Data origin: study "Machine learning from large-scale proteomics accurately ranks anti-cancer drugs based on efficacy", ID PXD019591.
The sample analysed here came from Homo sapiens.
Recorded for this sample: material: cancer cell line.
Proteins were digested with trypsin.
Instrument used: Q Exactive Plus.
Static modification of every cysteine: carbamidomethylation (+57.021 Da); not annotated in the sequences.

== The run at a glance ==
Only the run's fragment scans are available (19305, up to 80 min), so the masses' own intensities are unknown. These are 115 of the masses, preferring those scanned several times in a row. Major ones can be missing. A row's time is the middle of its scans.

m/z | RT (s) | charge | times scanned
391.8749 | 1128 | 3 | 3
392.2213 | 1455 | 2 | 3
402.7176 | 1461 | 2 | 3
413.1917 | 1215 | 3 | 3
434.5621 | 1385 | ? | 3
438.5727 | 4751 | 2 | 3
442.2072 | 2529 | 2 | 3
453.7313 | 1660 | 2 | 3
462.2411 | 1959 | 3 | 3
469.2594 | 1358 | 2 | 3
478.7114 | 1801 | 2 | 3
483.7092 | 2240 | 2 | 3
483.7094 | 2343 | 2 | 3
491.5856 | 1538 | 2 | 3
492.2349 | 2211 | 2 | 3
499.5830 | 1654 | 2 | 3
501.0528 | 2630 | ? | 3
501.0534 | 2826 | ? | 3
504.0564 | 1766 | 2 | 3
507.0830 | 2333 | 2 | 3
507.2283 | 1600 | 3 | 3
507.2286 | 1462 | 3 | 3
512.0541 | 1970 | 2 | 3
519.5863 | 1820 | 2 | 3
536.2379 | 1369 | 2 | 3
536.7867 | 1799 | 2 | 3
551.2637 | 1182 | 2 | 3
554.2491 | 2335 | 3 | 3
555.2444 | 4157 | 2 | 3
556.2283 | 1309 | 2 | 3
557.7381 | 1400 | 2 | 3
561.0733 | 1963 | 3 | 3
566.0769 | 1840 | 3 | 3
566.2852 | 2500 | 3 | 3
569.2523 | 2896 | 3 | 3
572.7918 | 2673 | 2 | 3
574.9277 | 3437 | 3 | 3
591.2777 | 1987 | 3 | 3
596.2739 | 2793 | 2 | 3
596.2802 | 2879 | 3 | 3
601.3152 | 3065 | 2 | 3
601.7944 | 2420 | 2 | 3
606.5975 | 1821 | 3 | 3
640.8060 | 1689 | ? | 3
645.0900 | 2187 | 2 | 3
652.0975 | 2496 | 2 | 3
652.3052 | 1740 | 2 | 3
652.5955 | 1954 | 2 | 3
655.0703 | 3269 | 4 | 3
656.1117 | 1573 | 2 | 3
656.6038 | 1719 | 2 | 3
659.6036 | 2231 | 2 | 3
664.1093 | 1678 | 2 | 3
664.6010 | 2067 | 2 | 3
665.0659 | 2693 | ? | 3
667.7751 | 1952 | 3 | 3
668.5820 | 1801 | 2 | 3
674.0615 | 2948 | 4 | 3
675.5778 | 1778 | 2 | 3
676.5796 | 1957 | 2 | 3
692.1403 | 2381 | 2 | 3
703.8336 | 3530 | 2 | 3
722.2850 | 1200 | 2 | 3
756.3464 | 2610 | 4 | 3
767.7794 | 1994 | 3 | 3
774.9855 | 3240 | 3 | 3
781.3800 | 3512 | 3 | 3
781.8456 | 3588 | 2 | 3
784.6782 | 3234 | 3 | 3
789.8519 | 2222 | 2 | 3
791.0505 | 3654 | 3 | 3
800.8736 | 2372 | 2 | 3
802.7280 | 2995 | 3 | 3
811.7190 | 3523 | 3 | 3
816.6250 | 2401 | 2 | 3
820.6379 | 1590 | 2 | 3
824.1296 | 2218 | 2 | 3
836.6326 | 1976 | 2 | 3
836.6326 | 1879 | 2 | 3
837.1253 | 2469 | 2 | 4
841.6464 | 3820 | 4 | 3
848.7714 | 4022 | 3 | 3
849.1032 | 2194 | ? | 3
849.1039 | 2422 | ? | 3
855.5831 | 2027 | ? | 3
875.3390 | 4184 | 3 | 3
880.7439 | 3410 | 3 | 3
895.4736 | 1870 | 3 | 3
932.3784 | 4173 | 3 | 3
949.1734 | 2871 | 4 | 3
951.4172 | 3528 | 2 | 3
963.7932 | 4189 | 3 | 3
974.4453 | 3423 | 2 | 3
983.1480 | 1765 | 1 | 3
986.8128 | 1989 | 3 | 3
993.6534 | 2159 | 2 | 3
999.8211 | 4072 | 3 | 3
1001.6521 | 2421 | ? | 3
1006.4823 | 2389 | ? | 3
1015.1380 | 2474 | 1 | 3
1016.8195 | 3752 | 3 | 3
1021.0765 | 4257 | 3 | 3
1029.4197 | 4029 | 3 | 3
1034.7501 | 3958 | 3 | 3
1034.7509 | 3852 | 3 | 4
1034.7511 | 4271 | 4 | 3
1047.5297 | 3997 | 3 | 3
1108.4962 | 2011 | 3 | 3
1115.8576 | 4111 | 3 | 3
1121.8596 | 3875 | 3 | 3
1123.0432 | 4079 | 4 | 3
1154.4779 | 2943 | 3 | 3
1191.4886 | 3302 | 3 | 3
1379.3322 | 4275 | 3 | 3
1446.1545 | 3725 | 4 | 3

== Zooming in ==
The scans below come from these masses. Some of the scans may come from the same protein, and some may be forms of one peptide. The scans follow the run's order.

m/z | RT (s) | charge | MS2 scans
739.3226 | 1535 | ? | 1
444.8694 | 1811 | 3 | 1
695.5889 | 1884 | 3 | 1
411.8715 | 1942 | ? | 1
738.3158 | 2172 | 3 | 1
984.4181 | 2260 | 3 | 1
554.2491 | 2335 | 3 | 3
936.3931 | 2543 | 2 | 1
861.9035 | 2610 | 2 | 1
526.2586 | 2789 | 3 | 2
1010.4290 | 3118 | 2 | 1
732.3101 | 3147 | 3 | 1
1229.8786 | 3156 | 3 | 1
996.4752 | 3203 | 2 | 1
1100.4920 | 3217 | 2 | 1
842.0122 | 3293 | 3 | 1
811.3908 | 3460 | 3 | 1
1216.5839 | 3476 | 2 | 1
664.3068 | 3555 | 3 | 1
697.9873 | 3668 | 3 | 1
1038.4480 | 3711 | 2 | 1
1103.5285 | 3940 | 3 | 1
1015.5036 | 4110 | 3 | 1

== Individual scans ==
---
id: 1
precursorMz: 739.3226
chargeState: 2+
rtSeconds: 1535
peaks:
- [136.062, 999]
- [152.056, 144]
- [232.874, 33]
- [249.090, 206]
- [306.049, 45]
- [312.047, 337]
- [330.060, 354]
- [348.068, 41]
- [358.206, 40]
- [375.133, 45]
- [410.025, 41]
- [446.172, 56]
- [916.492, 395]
Putative peptide: M[Oxidation]TGSAPPPS[Phospho]PTPNK
Conf.: 0.35
Other candidates: M[Oxidation]TGSAPPPSPT[Phospho]PNK, probability 0.25
Source protein: Zinc finger MYM-type protein 2 (ZMYM2, Q9UBW7), if the peptide is right
Fragment ions, assuming the first:
916.492: y9-H3PO4
249.090: b2
446.172: b5-H2O
375.133: b4-H2O
358.206: y3

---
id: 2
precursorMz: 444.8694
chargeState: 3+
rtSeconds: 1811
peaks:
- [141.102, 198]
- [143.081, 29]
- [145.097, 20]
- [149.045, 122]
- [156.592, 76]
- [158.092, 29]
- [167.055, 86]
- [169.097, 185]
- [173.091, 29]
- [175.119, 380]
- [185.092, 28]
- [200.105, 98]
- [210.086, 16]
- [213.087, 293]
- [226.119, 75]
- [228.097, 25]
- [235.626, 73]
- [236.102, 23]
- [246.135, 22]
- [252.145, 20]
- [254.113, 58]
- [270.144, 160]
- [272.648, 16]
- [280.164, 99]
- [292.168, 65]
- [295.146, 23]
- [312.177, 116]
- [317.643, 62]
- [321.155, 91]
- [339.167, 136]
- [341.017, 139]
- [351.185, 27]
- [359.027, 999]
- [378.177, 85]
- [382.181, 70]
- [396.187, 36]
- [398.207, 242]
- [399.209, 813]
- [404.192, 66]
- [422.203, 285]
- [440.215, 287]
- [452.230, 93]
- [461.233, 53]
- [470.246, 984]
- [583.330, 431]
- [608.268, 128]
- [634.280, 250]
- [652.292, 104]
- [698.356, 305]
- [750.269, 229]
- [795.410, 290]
Putative peptide: PATS[Phospho]TPDLASHR
Conf.: 0.55
Other candidates: PATST[Phospho]PDLASHR, probability 0.35; PAT[Phospho]STPDLASHR, probability 0.05
Source protein: Tyrosine-protein phosphatase non-receptor type 14 (PTPN14, Q15678)
Fragment ions, assuming the first:
470.246: y4
399.209: y3
583.330: y5
175.119: y1
698.356: y6
213.087: internal PD
795.410: y7
440.215: b5-H3PO4
398.207: y7++
750.269: b7
141.102: a2
169.097: b2
270.144: b3
339.167: b4-H3PO4
312.177: y2
652.292: b7-H3PO4
200.105: y3++
452.230: y4-H2O
156.592: y2++
235.626: y4++
382.181: y3-NH3
292.168: y5++
173.091: internal AT
158.092: y1-NH3
185.092: internal PD-CO
145.097: internal AT-CO

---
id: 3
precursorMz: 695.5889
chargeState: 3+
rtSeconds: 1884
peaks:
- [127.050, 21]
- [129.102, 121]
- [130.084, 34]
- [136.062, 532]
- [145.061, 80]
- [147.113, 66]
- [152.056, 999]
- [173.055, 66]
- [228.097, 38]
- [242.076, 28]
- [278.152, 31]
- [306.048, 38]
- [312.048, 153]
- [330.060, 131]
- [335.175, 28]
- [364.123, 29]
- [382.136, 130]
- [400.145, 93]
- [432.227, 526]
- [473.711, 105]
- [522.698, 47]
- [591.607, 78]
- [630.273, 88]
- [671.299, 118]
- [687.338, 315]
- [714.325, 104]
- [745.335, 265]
Putative peptide: DGSGT[Phospho]PS[Phospho]RHSLSGSS[Phospho]PGMK
Conf.: 0.15
Other candidates: DGSGT[Phospho]PSRHS[Phospho]LSGSS[Phospho]PGMK, probability 0.15; DGS[Phospho]GTPS[Phospho]RHSLSGSS[Phospho]PGMK, probability 0.15; DGS[Phospho]GTPSRHS[Phospho]LSGSS[Phospho]PGMK, probability 0.10
Source protein: Serine/arginine repetitive matrix protein 2 (SRRM2, Q9UQ35), if the peptide is right
Fragment ions, assuming the first:
432.227: y4
745.335: y14-H3PO4++
129.102: y1-H2O
400.145: b5-H3PO4
145.061: a2
147.113: y1
173.055: b2
522.698: b10-H3PO4++
130.084: y1-NH3
278.152: y2
242.076: b3-H2O
335.175: y3

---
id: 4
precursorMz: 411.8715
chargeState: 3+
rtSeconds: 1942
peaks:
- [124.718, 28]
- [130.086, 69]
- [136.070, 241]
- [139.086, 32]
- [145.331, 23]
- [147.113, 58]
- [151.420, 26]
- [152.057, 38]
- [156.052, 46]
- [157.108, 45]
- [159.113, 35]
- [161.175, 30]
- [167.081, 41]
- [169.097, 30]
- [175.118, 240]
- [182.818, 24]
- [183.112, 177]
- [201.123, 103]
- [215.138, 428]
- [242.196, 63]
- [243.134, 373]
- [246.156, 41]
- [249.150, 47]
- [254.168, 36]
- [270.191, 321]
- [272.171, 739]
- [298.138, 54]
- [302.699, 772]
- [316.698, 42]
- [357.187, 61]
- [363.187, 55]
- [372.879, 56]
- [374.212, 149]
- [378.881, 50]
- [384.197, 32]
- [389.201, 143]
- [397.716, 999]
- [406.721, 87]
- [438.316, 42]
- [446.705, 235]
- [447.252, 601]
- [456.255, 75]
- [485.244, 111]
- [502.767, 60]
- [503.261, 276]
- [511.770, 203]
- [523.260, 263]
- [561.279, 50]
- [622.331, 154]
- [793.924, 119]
Putative peptide: LEVPAERS[Phospho]PR
Conf.: 0.99
Other candidates: none close
Source protein: a variant or close relative of Ras GTPase-activating protein nGAP (RASAL2, Q9UJF2)
Fragment ions:
397.716: y7-H3PO4++
272.171: y2
447.252: y8-H3PO4++
215.138: a2
243.134: b2
175.118: y1
446.705: y7++
511.770: y9-H3PO4++
357.187: internal AER
298.138: y4++
249.150: y4-H3PO4++
157.108: y1-H2O
169.097: internal PA

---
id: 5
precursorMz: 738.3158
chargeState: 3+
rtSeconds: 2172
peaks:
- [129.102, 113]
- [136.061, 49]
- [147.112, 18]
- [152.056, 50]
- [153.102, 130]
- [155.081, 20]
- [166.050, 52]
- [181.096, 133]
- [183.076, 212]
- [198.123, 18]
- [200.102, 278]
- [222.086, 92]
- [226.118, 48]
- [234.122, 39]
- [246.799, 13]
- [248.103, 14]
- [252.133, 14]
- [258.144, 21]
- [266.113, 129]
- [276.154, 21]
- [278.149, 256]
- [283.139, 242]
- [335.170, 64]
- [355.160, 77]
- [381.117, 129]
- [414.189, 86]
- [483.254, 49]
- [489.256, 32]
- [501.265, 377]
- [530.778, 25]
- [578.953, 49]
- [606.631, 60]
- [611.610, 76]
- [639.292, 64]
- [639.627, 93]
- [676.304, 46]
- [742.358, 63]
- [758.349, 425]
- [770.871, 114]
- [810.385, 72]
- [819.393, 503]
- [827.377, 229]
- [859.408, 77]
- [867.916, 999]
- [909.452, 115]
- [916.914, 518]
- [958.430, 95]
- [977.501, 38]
Putative peptide: AQT[Phospho]PPGPSLSGSKS[Phospho]PCPQEK
Conf.: 0.95
Other candidates: none close
Source protein: Serine/arginine repetitive matrix protein 2 (SRRM2, Q9UQ35)
Fragment ions:
916.914: y17++
819.393: y16-H3PO4++
758.349: y6
501.265: y4
200.102: b2
283.139: b3-H3PO4
827.377: y7-H3PO4
183.076: b2-NH3
381.117: b3
770.871: y15-H3PO4++
129.102: y1-H2O
958.430: y18-H3PO4++
414.189: y7-H3PO4++
355.160: internal PQE
611.610: y17+++
742.358: y14-H3PO4++
483.254: y4-H2O
226.118: internal PQ
258.144: y2-H2O
276.154: y2
155.081: internal PG
198.123: internal PQ-CO
147.112: y1
252.133: internal PPG

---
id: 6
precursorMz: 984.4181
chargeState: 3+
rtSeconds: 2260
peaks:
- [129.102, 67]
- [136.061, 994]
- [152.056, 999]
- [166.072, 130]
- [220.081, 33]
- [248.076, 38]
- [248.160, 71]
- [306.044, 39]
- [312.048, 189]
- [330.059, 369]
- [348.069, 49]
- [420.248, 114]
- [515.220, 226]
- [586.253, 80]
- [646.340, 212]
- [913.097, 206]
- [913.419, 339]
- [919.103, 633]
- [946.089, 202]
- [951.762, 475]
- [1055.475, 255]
Putative peptide: RGEGDAPFS[Phospho]EPGTTSTQRPSS[Phospho]PETATK
Conf.: 0.30
Other candidates: RGEGDAPFS[Phospho]EPGTTSTQRPS[Phospho]SPETATK, probability 0.05; RGEGDAPFS[Phospho]EPGTTS[Phospho]TQRPSSPETATK, probability 0.05
Source protein: Serine/arginine repetitive matrix protein 2 (SRRM2, Q9UQ35), if the peptide is right
Fragment ions, assuming the first:
951.762: parent-H3PO4+++
913.419: y17++
515.220: b5
646.340: y6
420.248: y4
586.253: b6
248.160: y2
129.102: y1-H2O

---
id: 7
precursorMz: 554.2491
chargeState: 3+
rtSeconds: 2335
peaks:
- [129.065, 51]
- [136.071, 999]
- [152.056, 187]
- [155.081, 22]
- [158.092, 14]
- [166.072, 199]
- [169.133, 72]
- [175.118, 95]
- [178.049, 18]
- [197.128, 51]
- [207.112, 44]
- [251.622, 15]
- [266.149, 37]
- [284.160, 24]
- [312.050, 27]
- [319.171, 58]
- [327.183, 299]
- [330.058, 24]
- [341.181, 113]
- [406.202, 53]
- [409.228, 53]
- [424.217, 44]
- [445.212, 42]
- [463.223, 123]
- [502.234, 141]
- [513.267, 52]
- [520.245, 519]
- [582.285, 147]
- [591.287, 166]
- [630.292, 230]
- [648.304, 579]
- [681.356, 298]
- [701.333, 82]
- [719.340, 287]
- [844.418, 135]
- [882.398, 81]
Putative peptide: PVSSAAS[Phospho]VYAGAGGSGSR
Conf.: 0.90
Other candidates: PVSS[Phospho]AASVYAGAGGSGSR, probability 0.05
Source protein: Keratin, type I cytoskeletal 18 (KRT18, P05783) (or a close relative)
Fragment ions, assuming the first:
648.304: y8
520.245: y6
681.356: b8-H3PO4
719.340: y9
630.292: y8-H2O
591.287: y7
582.285: b7-H3PO4
502.234: y6-H2O
844.418: b9-H3PO4
463.223: y5
175.118: y1
701.333: y9-H2O
882.398: y10
169.133: a2
319.171: y3
406.202: y4
513.267: b6
197.128: b2
129.065: internal AG
424.217: b5-H2O
445.212: y5-H2O
266.149: b3-H2O
284.160: b3
251.622: y6-H2O++
158.092: y1-NH3

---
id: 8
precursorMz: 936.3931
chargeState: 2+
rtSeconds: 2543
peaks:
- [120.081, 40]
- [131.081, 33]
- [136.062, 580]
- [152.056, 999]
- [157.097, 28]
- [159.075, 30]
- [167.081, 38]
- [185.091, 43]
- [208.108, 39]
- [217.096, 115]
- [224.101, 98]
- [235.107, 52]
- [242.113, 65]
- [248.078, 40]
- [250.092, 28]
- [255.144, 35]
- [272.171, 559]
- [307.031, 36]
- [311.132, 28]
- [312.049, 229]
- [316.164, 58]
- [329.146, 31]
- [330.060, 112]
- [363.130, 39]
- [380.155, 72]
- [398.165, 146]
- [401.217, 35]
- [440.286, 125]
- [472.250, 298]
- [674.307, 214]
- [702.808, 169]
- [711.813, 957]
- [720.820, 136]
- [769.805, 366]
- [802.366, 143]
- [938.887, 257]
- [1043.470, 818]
Putative peptide: FSVPSGSS[Phospho]PGSQSDAEPR
Conf.: 0.60
Other candidates: FSVPSGS[Phospho]SPGSQSDAEPR, probability 0.20; FSVPS[Phospho]GSSPGSQSDAEPR, probability 0.10
Source protein: Centrosomal protein of 192 kDa (CEP192, Q8TEP8)
Fragment ions, assuming the first:
1043.470: y10
272.171: y2
769.805: y15++
472.250: y4
674.307: y6
802.366: y7
720.820: y15-H3PO4++
217.096: b2-H2O
224.101: internal PSG-H2O
242.113: internal PSG
316.164: b3-H2O
235.107: b2
185.091: internal PS
120.081: imm(F)
167.081: internal PS-H2O
401.217: y3
255.144: y2-NH3
329.146: internal PSGS
157.097: internal PS-CO

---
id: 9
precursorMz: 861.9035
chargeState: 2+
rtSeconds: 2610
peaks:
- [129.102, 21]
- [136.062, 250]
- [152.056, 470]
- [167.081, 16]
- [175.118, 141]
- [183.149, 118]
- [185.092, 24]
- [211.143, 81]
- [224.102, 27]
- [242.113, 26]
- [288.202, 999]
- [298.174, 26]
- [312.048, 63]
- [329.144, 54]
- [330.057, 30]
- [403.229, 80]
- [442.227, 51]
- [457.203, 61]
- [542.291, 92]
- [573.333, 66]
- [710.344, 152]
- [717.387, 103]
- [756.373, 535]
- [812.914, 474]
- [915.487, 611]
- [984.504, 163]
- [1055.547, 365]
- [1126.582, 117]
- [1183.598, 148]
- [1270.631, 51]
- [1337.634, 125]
Putative peptide: LPSGSGAAS[Phospho]PTGSAVDIR
Conf.: 0.99
Other candidates: none close
Source protein: Neuroblast differentiation-associated protein AHNAK (AHNAK, Q09666)
Fragment ions:
288.202: y2
915.487: y9
756.373: y17-H3PO4++
812.914: parent-H3PO4++
1055.547: y11-H3PO4
984.504: y10-H3PO4
710.344: b9-H3PO4
1183.598: y13-H3PO4
175.118: y1
1337.634: b16-H3PO4
183.149: a2
1126.582: y12-H3PO4
717.387: y7
211.143: b2
403.229: y3
573.333: y5
457.203: internal PSGSGA
329.144: internal PSGS
442.227: b5
1270.631: y14-H3PO4
224.102: internal PSG-H2O
298.174: b3
242.113: internal PSG
185.092: internal PS
167.081: internal PS-H2O

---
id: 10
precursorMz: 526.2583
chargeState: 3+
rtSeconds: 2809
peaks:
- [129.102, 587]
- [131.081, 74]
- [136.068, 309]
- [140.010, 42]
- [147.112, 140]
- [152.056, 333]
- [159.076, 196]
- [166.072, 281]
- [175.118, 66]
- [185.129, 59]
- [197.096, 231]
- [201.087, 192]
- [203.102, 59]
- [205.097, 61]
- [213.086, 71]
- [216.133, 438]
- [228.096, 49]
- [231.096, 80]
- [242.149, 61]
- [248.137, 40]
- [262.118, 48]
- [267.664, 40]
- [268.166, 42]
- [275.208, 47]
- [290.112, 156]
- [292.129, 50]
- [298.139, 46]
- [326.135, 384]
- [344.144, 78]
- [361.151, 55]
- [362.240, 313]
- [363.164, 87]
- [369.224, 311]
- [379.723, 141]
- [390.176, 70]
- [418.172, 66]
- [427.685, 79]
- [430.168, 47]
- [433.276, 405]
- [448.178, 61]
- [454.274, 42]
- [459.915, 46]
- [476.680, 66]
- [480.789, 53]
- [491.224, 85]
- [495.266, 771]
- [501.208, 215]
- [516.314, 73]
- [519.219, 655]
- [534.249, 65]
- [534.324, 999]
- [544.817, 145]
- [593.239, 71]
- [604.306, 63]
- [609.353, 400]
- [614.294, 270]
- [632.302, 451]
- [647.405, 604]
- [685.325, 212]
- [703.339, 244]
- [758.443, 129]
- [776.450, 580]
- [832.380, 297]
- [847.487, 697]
Putative peptide: no reliable match

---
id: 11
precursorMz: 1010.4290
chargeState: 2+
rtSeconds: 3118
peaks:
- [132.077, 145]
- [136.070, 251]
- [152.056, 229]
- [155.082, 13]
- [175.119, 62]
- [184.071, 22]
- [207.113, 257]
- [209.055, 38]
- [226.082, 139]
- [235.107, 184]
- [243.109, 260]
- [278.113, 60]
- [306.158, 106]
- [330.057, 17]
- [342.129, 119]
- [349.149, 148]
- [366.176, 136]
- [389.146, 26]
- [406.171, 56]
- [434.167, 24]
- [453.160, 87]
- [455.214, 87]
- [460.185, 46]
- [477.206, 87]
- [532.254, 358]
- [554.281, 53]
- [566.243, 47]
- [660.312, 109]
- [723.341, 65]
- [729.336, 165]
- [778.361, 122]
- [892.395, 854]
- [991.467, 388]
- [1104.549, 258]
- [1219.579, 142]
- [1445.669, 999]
Putative peptide: AYNQPEDLVYS[Phospho]QPEMR
Conf.: 0.95
Other candidates: none close
Source protein: Tyrosine-protein phosphatase non-receptor type 14 (PTPN14, Q15678)
Fragment ions:
1445.669: y12-H3PO4
892.395: y7-H3PO4
991.467: y8-H3PO4
532.254: y4
243.109: internal NQ
1104.549: y9-H3PO4
207.113: a2
235.107: b2
729.336: y6-H3PO4
349.149: b3
1219.579: y10-H3PO4
342.129: internal PED
660.312: y5
306.158: y2
477.206: b4
455.214: internal PEDL
723.341: y12-H3PO4++
175.119: y1
278.113: internal YN
406.171: internal YNQ
554.281: internal PEDLV
460.185: b4-NH3

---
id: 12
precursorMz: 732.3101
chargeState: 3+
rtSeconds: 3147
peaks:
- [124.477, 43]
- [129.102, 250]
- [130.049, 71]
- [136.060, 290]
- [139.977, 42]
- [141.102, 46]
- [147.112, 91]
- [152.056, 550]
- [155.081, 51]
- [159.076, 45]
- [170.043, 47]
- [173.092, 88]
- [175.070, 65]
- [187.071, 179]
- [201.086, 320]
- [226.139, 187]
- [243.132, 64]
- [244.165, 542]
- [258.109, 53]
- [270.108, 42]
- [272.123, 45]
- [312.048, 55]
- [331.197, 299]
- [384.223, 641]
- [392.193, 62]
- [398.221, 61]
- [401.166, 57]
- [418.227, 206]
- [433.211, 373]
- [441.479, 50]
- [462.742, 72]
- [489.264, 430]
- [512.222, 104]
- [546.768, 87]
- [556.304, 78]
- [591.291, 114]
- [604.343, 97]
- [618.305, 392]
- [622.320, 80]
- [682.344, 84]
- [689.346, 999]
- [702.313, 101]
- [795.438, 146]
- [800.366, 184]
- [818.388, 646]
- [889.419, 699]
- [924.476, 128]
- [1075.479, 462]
Putative peptide: SSKAS[Phospho]LGS[Phospho]LEGEAEAEASSPK
Conf.: 0.65
Other candidates: S[Phospho]SKASLGS[Phospho]LEGEAEAEASSPK, probability 0.10; SS[Phospho]KASLGS[Phospho]LEGEAEAEASSPK, probability 0.10
Source protein: Neuroblast differentiation-associated protein AHNAK (AHNAK, Q09666)
Fragment ions, assuming the first:
689.346: y7
889.419: y9
818.388: y8
244.165: y2
1075.479: y11
489.264: y5
618.305: y6
201.086: internal EA
331.197: y3
129.102: y1-H2O
418.227: y4
800.366: y8-H2O
187.071: internal EG
147.112: y1
173.092: internal EA-CO
556.304: b6-H3PO4
175.070: b2
243.132: internal LE
401.166: internal EAEA
258.109: internal GEA
272.123: internal AEA
159.076: internal AS

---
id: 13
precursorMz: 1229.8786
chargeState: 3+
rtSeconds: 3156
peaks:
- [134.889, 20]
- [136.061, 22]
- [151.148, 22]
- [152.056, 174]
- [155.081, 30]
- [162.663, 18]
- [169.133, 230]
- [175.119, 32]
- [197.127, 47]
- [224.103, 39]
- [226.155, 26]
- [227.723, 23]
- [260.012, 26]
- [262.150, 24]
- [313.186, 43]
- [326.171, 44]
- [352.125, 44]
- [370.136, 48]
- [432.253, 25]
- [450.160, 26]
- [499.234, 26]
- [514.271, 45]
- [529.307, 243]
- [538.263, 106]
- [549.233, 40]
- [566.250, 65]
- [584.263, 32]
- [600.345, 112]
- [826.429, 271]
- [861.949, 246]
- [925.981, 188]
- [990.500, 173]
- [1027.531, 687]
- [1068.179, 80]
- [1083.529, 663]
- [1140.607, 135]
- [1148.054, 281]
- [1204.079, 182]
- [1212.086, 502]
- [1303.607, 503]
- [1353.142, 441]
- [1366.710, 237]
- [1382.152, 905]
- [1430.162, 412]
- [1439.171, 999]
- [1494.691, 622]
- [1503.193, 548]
Putative peptide: ENSGPVENGVS[Phospho]DQEGEEQAREPELPCGLAPAVSR
Conf.: 0.99
Other candidates: none close
Source protein: Gem-associated protein 5 (GEMIN5, Q8TEQ6)
Fragment ions:
1439.171: y27-H3PO4++
1382.152: y26-H3PO4++
1027.531: y10
1083.529: y20++
1212.086: y22++
1148.054: y21++
826.429: y15++
861.949: y16++
529.307: y5
1366.710: y13
169.133: internal PV-CO
925.981: y17++
990.500: y18++
1140.607: y11
600.345: y6
566.250: b6-H2O
370.136: b4-H2O
197.127: internal PV
514.271: y10++
326.171: internal PVE
175.119: y1
584.263: b6
155.081: internal GP
499.234: internal PCGLA
432.253: y4
262.150: y2

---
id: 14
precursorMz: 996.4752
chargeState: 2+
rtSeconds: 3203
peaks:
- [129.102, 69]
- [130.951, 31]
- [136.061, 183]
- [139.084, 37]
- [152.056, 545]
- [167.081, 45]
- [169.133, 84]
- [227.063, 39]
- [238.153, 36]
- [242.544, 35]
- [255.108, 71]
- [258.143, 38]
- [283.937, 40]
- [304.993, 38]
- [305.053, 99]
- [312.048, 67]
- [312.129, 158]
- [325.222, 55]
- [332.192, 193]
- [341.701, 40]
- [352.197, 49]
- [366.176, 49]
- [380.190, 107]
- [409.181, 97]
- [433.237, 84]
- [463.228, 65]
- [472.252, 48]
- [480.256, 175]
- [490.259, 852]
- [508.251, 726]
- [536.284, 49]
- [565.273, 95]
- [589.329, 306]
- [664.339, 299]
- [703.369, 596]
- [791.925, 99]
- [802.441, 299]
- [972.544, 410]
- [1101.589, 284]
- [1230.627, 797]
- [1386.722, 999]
Putative peptide: GAGGS[Phospho]PVGVEEGLVNVGTGQK
Conf.: 0.99
Other candidates: none close
Source protein: Retinoic acid-induced protein 1 (RAI1, Q7Z5J4)
Fragment ions:
1386.722: y14
490.259: y5
1230.627: y12
508.251: b7-H3PO4
703.369: y7
972.544: y10
589.329: y6
664.339: b9-H3PO4
802.441: y8
1101.589: y11
332.192: y3
312.129: b5-H3PO4
791.925: y16++
409.181: b6-H3PO4
565.273: b8-H3PO4
433.237: y4
129.102: y1-H2O
472.252: y5-H2O
258.143: y2-NH3

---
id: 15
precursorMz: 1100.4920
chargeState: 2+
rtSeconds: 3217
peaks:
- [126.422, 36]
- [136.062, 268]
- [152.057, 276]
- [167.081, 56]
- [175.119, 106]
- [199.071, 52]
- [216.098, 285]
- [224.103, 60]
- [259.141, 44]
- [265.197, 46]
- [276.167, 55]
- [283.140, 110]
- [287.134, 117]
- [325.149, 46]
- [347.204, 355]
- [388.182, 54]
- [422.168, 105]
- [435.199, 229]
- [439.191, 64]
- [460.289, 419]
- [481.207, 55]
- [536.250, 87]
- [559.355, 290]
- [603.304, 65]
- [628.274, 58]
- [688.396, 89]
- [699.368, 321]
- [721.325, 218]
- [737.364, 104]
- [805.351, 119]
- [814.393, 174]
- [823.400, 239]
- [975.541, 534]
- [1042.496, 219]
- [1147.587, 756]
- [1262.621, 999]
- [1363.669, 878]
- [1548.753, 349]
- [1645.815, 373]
Putative peptide: SQATS[Phospho]PGQTN[Deamidated]GDSSLEVLATR
Conf.: 0.90
Other candidates: none close
Source protein: PDZ and LIM domain protein 2 (PDLIM2, Q96JY6)
Fragment ions:
1262.621: y12
1363.669: y13
1147.587: y11
975.541: y9
460.289: y4
1645.815: y16
347.204: y3
1548.753: y15
559.355: y5
216.098: b2
823.400: y16++
814.393: y16-H2O++
287.134: b3
283.140: internal PGQ
175.119: y1
737.364: y14-H2O++
688.396: y6
276.167: y2
388.182: b4
199.071: b2-NH3
259.141: a3

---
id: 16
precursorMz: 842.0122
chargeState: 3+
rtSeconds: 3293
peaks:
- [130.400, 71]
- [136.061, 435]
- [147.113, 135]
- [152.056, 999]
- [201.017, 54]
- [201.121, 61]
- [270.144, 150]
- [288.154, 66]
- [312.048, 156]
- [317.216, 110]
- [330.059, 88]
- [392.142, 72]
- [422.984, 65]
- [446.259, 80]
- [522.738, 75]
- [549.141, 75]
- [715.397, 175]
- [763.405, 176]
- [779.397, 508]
Putative peptide: SSLSNCNSDS[Phospho]EQENISM[Oxidation]VEGLK
Conf.: 0.20
Other candidates: SSLSNCNS[Phospho]DSEQENISM[Oxidation]VEGLK, probability 0.20; SSLS[Phospho]NCNSDSEQENISM[Oxidation]VEGLK, probability 0.05; S[Phospho]SLSNCNSDSEQENISM[Oxidation]VEGLK, probability 0.05
Source protein: SHC SH2 domain-binding protein 1 (SHCBP1, Q8NEM2), if the peptide is right
Fragment ions, assuming the first:
779.397: y7
715.397: y7-CH4SO
270.144: b3-H2O
147.113: y1
317.216: y3
446.259: y4
288.154: b3

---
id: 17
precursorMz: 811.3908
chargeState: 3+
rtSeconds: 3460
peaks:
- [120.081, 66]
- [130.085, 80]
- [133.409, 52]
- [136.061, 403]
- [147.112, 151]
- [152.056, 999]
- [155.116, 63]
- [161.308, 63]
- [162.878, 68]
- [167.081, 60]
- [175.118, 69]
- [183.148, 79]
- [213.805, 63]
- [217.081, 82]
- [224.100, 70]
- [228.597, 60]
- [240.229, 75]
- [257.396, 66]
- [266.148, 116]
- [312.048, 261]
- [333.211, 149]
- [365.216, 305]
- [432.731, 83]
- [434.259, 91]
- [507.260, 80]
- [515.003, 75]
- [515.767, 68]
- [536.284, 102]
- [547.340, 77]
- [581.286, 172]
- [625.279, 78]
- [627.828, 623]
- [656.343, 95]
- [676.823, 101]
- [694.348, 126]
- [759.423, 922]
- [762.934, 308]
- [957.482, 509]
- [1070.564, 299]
Putative peptide: TDPPAVNGASLGPSIS[Phospho]EPDLTSVK
Conf.: 0.90
Other candidates: none close
Source protein: Tyrosine-protein phosphatase non-receptor type 14 (PTPN14, Q15678)
Fragment ions:
759.423: y7
627.828: y12-H3PO4++
957.482: y9-H3PO4
365.216: internal PPAV
1070.564: y10-H3PO4
581.286: b6
147.112: y1
333.211: y3
266.148: internal PPA
536.284: internal PPAVNG
676.823: y12++
656.343: y13-H3PO4++
434.259: y4
217.081: b2
130.085: y1-NH3
547.340: y5

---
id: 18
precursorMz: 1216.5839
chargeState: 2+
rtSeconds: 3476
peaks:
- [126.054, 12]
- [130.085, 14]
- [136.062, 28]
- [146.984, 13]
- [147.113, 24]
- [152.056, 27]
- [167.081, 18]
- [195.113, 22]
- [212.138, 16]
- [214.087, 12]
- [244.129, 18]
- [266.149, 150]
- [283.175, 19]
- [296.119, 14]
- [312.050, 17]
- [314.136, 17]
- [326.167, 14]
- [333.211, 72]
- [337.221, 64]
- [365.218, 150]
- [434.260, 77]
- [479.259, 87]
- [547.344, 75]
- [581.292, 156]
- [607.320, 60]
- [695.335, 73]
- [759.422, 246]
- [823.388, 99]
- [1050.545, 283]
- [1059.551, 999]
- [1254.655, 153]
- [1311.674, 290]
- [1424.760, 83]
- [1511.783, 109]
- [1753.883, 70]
Same neutral mass as scan 17, at another charge and at about the same time. Recurring here: scan 17's b6, y1, y3, y4, y5 and y7.
Putative peptide: TDPPAVNGASLGPSIS[Phospho]EPDLTSVK
Conf.: 0.55
Other candidates: TDPPAVNGASLGPS[Phospho]ISEPDLTSVK, probability 0.40
Source protein: Tyrosine-protein phosphatase non-receptor type 14 (PTPN14, Q15678)
Fragment ions, assuming the first:
1059.551: y22-H3PO4++
1311.674: y13-H3PO4
759.422: y7
581.292: b6
1254.655: y12-H3PO4
266.149: internal PPA
365.218: internal PPAV
1511.783: y15-H3PO4
823.388: b9
479.259: internal PPAVN
1424.760: y14-H3PO4
434.260: y4
547.344: y5
695.335: b7
333.211: y3
1753.883: y18-H3PO4
147.113: y1
195.113: internal PP
314.136: b3
130.085: y1-NH3

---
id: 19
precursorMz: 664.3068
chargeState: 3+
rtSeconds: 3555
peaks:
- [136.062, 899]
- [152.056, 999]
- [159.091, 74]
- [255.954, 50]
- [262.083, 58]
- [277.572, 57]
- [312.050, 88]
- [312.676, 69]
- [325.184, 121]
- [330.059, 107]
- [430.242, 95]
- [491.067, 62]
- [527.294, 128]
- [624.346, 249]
Putative peptide: TCPVQLWVDST[Phospho]PPPGTR
Conf.: 0.50
Other candidates: TCPVQLWVDS[Phospho]TPPPGTR, probability 0.30; T[Phospho]CPVQLWVDSTPPPGTR, probability 0.05
Source protein: Cellular tumor antigen p53 (TP53, P04637)
Fragment ions, assuming the first:
624.346: y6
527.294: y5
325.184: internal PVQ
430.242: y4
159.091: imm(W)
312.676: y6++
262.083: b2

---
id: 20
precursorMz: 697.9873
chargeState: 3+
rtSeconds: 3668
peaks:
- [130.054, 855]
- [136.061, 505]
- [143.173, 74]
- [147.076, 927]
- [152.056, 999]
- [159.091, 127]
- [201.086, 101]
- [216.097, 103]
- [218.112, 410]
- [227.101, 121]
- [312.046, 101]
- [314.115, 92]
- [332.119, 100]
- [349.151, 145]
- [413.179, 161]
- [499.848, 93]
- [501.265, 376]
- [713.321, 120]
Putative peptide: ISQTAPEWTAQAMEAQMAQ
Conf.: 0.60
Other candidates: none close
Source protein: COP9 signalosome complex subunit 4 (COPS4, Q9BT78), if the peptide is right
Fragment ions:
147.076: y1
218.112: y2
501.265: b5
413.179: internal PEW
349.151: y3
159.091: imm(W)
713.321: internal PEWTAQ
201.086: y2-NH3

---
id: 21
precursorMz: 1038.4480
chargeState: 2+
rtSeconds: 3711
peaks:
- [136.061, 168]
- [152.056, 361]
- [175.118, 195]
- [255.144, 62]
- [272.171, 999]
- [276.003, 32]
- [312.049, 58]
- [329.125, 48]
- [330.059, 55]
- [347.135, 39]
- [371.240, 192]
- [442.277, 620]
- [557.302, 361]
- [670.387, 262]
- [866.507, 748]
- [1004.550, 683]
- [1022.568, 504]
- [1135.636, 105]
Putative peptide: AGMSSNQS[Phospho]ISS[Phospho]PVLDAVPR
Conf.: 0.50
Other candidates: AGMSS[Phospho]NQSISS[Phospho]PVLDAVPR, probability 0.20; AGMS[Phospho]SNQSISS[Phospho]PVLDAVPR, probability 0.20
Source protein: Serine/arginine repetitive matrix protein 2 (SRRM2, Q9UQ35)
Fragment ions, assuming the first:
272.171: y2
866.507: y8
442.277: y4
1022.568: y10-H3PO4
557.302: y5
670.387: y6
175.118: y1
371.240: y3
1135.636: y11-H3PO4
255.144: y2-NH3
329.125: b4-H2O
347.135: b4

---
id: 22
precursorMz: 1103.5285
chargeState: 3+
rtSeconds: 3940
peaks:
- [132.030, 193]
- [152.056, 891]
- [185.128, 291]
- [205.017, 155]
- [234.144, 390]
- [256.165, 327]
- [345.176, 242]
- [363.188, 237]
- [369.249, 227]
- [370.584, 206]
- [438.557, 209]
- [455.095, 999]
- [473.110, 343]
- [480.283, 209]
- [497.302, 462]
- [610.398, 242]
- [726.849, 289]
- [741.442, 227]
Putative peptide: LAALQLMQQNASQLETPSSLENGGPS[Phospho]SLESK
Conf.: 0.50
Other candidates: LAALQLMQQNASQLETPSSLENGGPSS[Phospho]LESK, probability 0.20; LAALQLMQQNASQLET[Phospho]PSSLENGGPSSLESK, probability 0.10
Source protein: Clustered mitochondria protein homolog (CLUH, O75153), if the peptide is right
Fragment ions, assuming the first:
497.302: b5
234.144: y2
256.165: b3
185.128: b2
345.176: y3-H2O
610.398: b6
363.188: y3
369.249: b4
741.442: b7
480.283: b5-NH3

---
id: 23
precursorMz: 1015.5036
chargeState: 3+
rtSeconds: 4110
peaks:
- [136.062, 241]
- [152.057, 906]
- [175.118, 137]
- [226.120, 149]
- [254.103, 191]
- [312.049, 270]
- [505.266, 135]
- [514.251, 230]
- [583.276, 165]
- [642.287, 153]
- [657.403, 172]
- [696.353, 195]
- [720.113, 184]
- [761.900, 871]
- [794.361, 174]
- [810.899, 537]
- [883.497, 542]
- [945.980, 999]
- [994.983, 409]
Putative peptide: ALEEALSIQTPPSSPPTAFGS[Phospho]PEGAGALLR
Conf.: 0.55
Other candidates: none close
Source protein: TNFAIP3-interacting protein 1 (TNIP1, Q15025), if the peptide is right
Fragment ions:
945.980: y20-H3PO4++
761.900: y16-H3PO4++
883.497: y9
810.899: y16++
994.983: y20++
514.251: b5
696.353: b7-H2O
657.403: y7
175.118: y1

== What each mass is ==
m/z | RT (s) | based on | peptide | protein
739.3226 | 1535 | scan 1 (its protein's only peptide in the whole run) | M[Oxidation]TGSAPPPS[Phospho]PTPNK (only a guess) | ZMYM2, if the peptide is right (rests on one peptide)
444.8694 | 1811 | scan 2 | PATS[Phospho]TPDLASHR (site uncertain) | PTPN14
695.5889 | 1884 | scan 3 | DGSGT[Phospho]PS[Phospho]RHSLSGSS[Phospho]PGMK (only a guess) | SRRM2, if the peptide is right
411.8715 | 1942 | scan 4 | LEVPAERS[Phospho]PR | a variant or close relative of RASAL2
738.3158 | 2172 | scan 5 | AQT[Phospho]PPGPSLSGSKS[Phospho]PCPQEK | SRRM2
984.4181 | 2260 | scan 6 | RGEGDAPFS[Phospho]EPGTTSTQRPSS[Phospho]PETATK (only a guess) | SRRM2, if the peptide is right
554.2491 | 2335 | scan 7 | PVSSAAS[Phospho]VYAGAGGSGSR (site uncertain) | KRT18 (or a close relative)
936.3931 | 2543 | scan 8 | FSVPSGSS[Phospho]PGSQSDAEPR (site uncertain) | CEP192
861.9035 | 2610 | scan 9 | LPSGSGAAS[Phospho]PTGSAVDIR | AHNAK
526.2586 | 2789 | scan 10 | unknown | -
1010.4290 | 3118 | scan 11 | AYNQPEDLVYS[Phospho]QPEMR | PTPN14
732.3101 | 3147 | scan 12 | SSKAS[Phospho]LGS[Phospho]LEGEAEAEASSPK (site uncertain) | AHNAK
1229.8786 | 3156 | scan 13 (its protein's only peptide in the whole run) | ENSGPVENGVS[Phospho]DQEGEEQAREPELPCGLAPAVSR | GEMIN5 (rests on one peptide)
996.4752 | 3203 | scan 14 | GAGGS[Phospho]PVGVEEGLVNVGTGQK | RAI1
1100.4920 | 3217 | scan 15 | SQATS[Phospho]PGQTN[Deamidated]GDSSLEVLATR | PDLIM2
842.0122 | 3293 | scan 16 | SSLSNCNSDS[Phospho]EQENISM[Oxidation]VEGLK (only a guess) | SHCBP1, if the peptide is right
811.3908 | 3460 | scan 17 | TDPPAVNGASLGPSIS[Phospho]EPDLTSVK | PTPN14
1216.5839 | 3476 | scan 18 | TDPPAVNGASLGPSIS[Phospho]EPDLTSVK (site uncertain) | PTPN14
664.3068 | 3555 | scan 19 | TCPVQLWVDST[Phospho]PPPGTR (site uncertain) | TP53
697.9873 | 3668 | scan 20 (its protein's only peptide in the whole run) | ISQTAPEWTAQAMEAQMAQ (uncertain) | COPS4, if the peptide is right (rests on one peptide)
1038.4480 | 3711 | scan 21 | AGMSSNQS[Phospho]ISS[Phospho]PVLDAVPR (site uncertain) | SRRM2
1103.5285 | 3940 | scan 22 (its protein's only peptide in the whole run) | LAALQLMQQNASQLETPSSLENGGPS[Phospho]SLESK (uncertain) | CLUH, if the peptide is right (rests on one peptide)
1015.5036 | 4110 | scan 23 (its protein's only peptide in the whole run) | ALEEALSIQTPPSSPPTAFGS[Phospho]PEGAGALLR (uncertain) | TNIP1, if the peptide is right (rests on one peptide)

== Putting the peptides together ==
- Scans 2, 11, 17 and 18: 3 peptides of Tyrosine-protein phosphatase non-receptor type 14 (PTPN14, Q15678). These scans cover residues 476-491, 575-586 and 794-817 of its 1187 residues.
- Scans 5 and 21: 2 peptides of Serine/arginine repetitive matrix protein 2 (SRRM2, Q9UQ35). These scans cover residues 1001-1020 and 1394-1412 of its 2752 residues. Scans 3 and 6 may belong here too.
- Scans 9 and 12: 2 peptides of Neuroblast differentiation-associated protein AHNAK (AHNAK, Q09666). These scans cover residues 208-225 and 5745-5765 of its 5890 residues.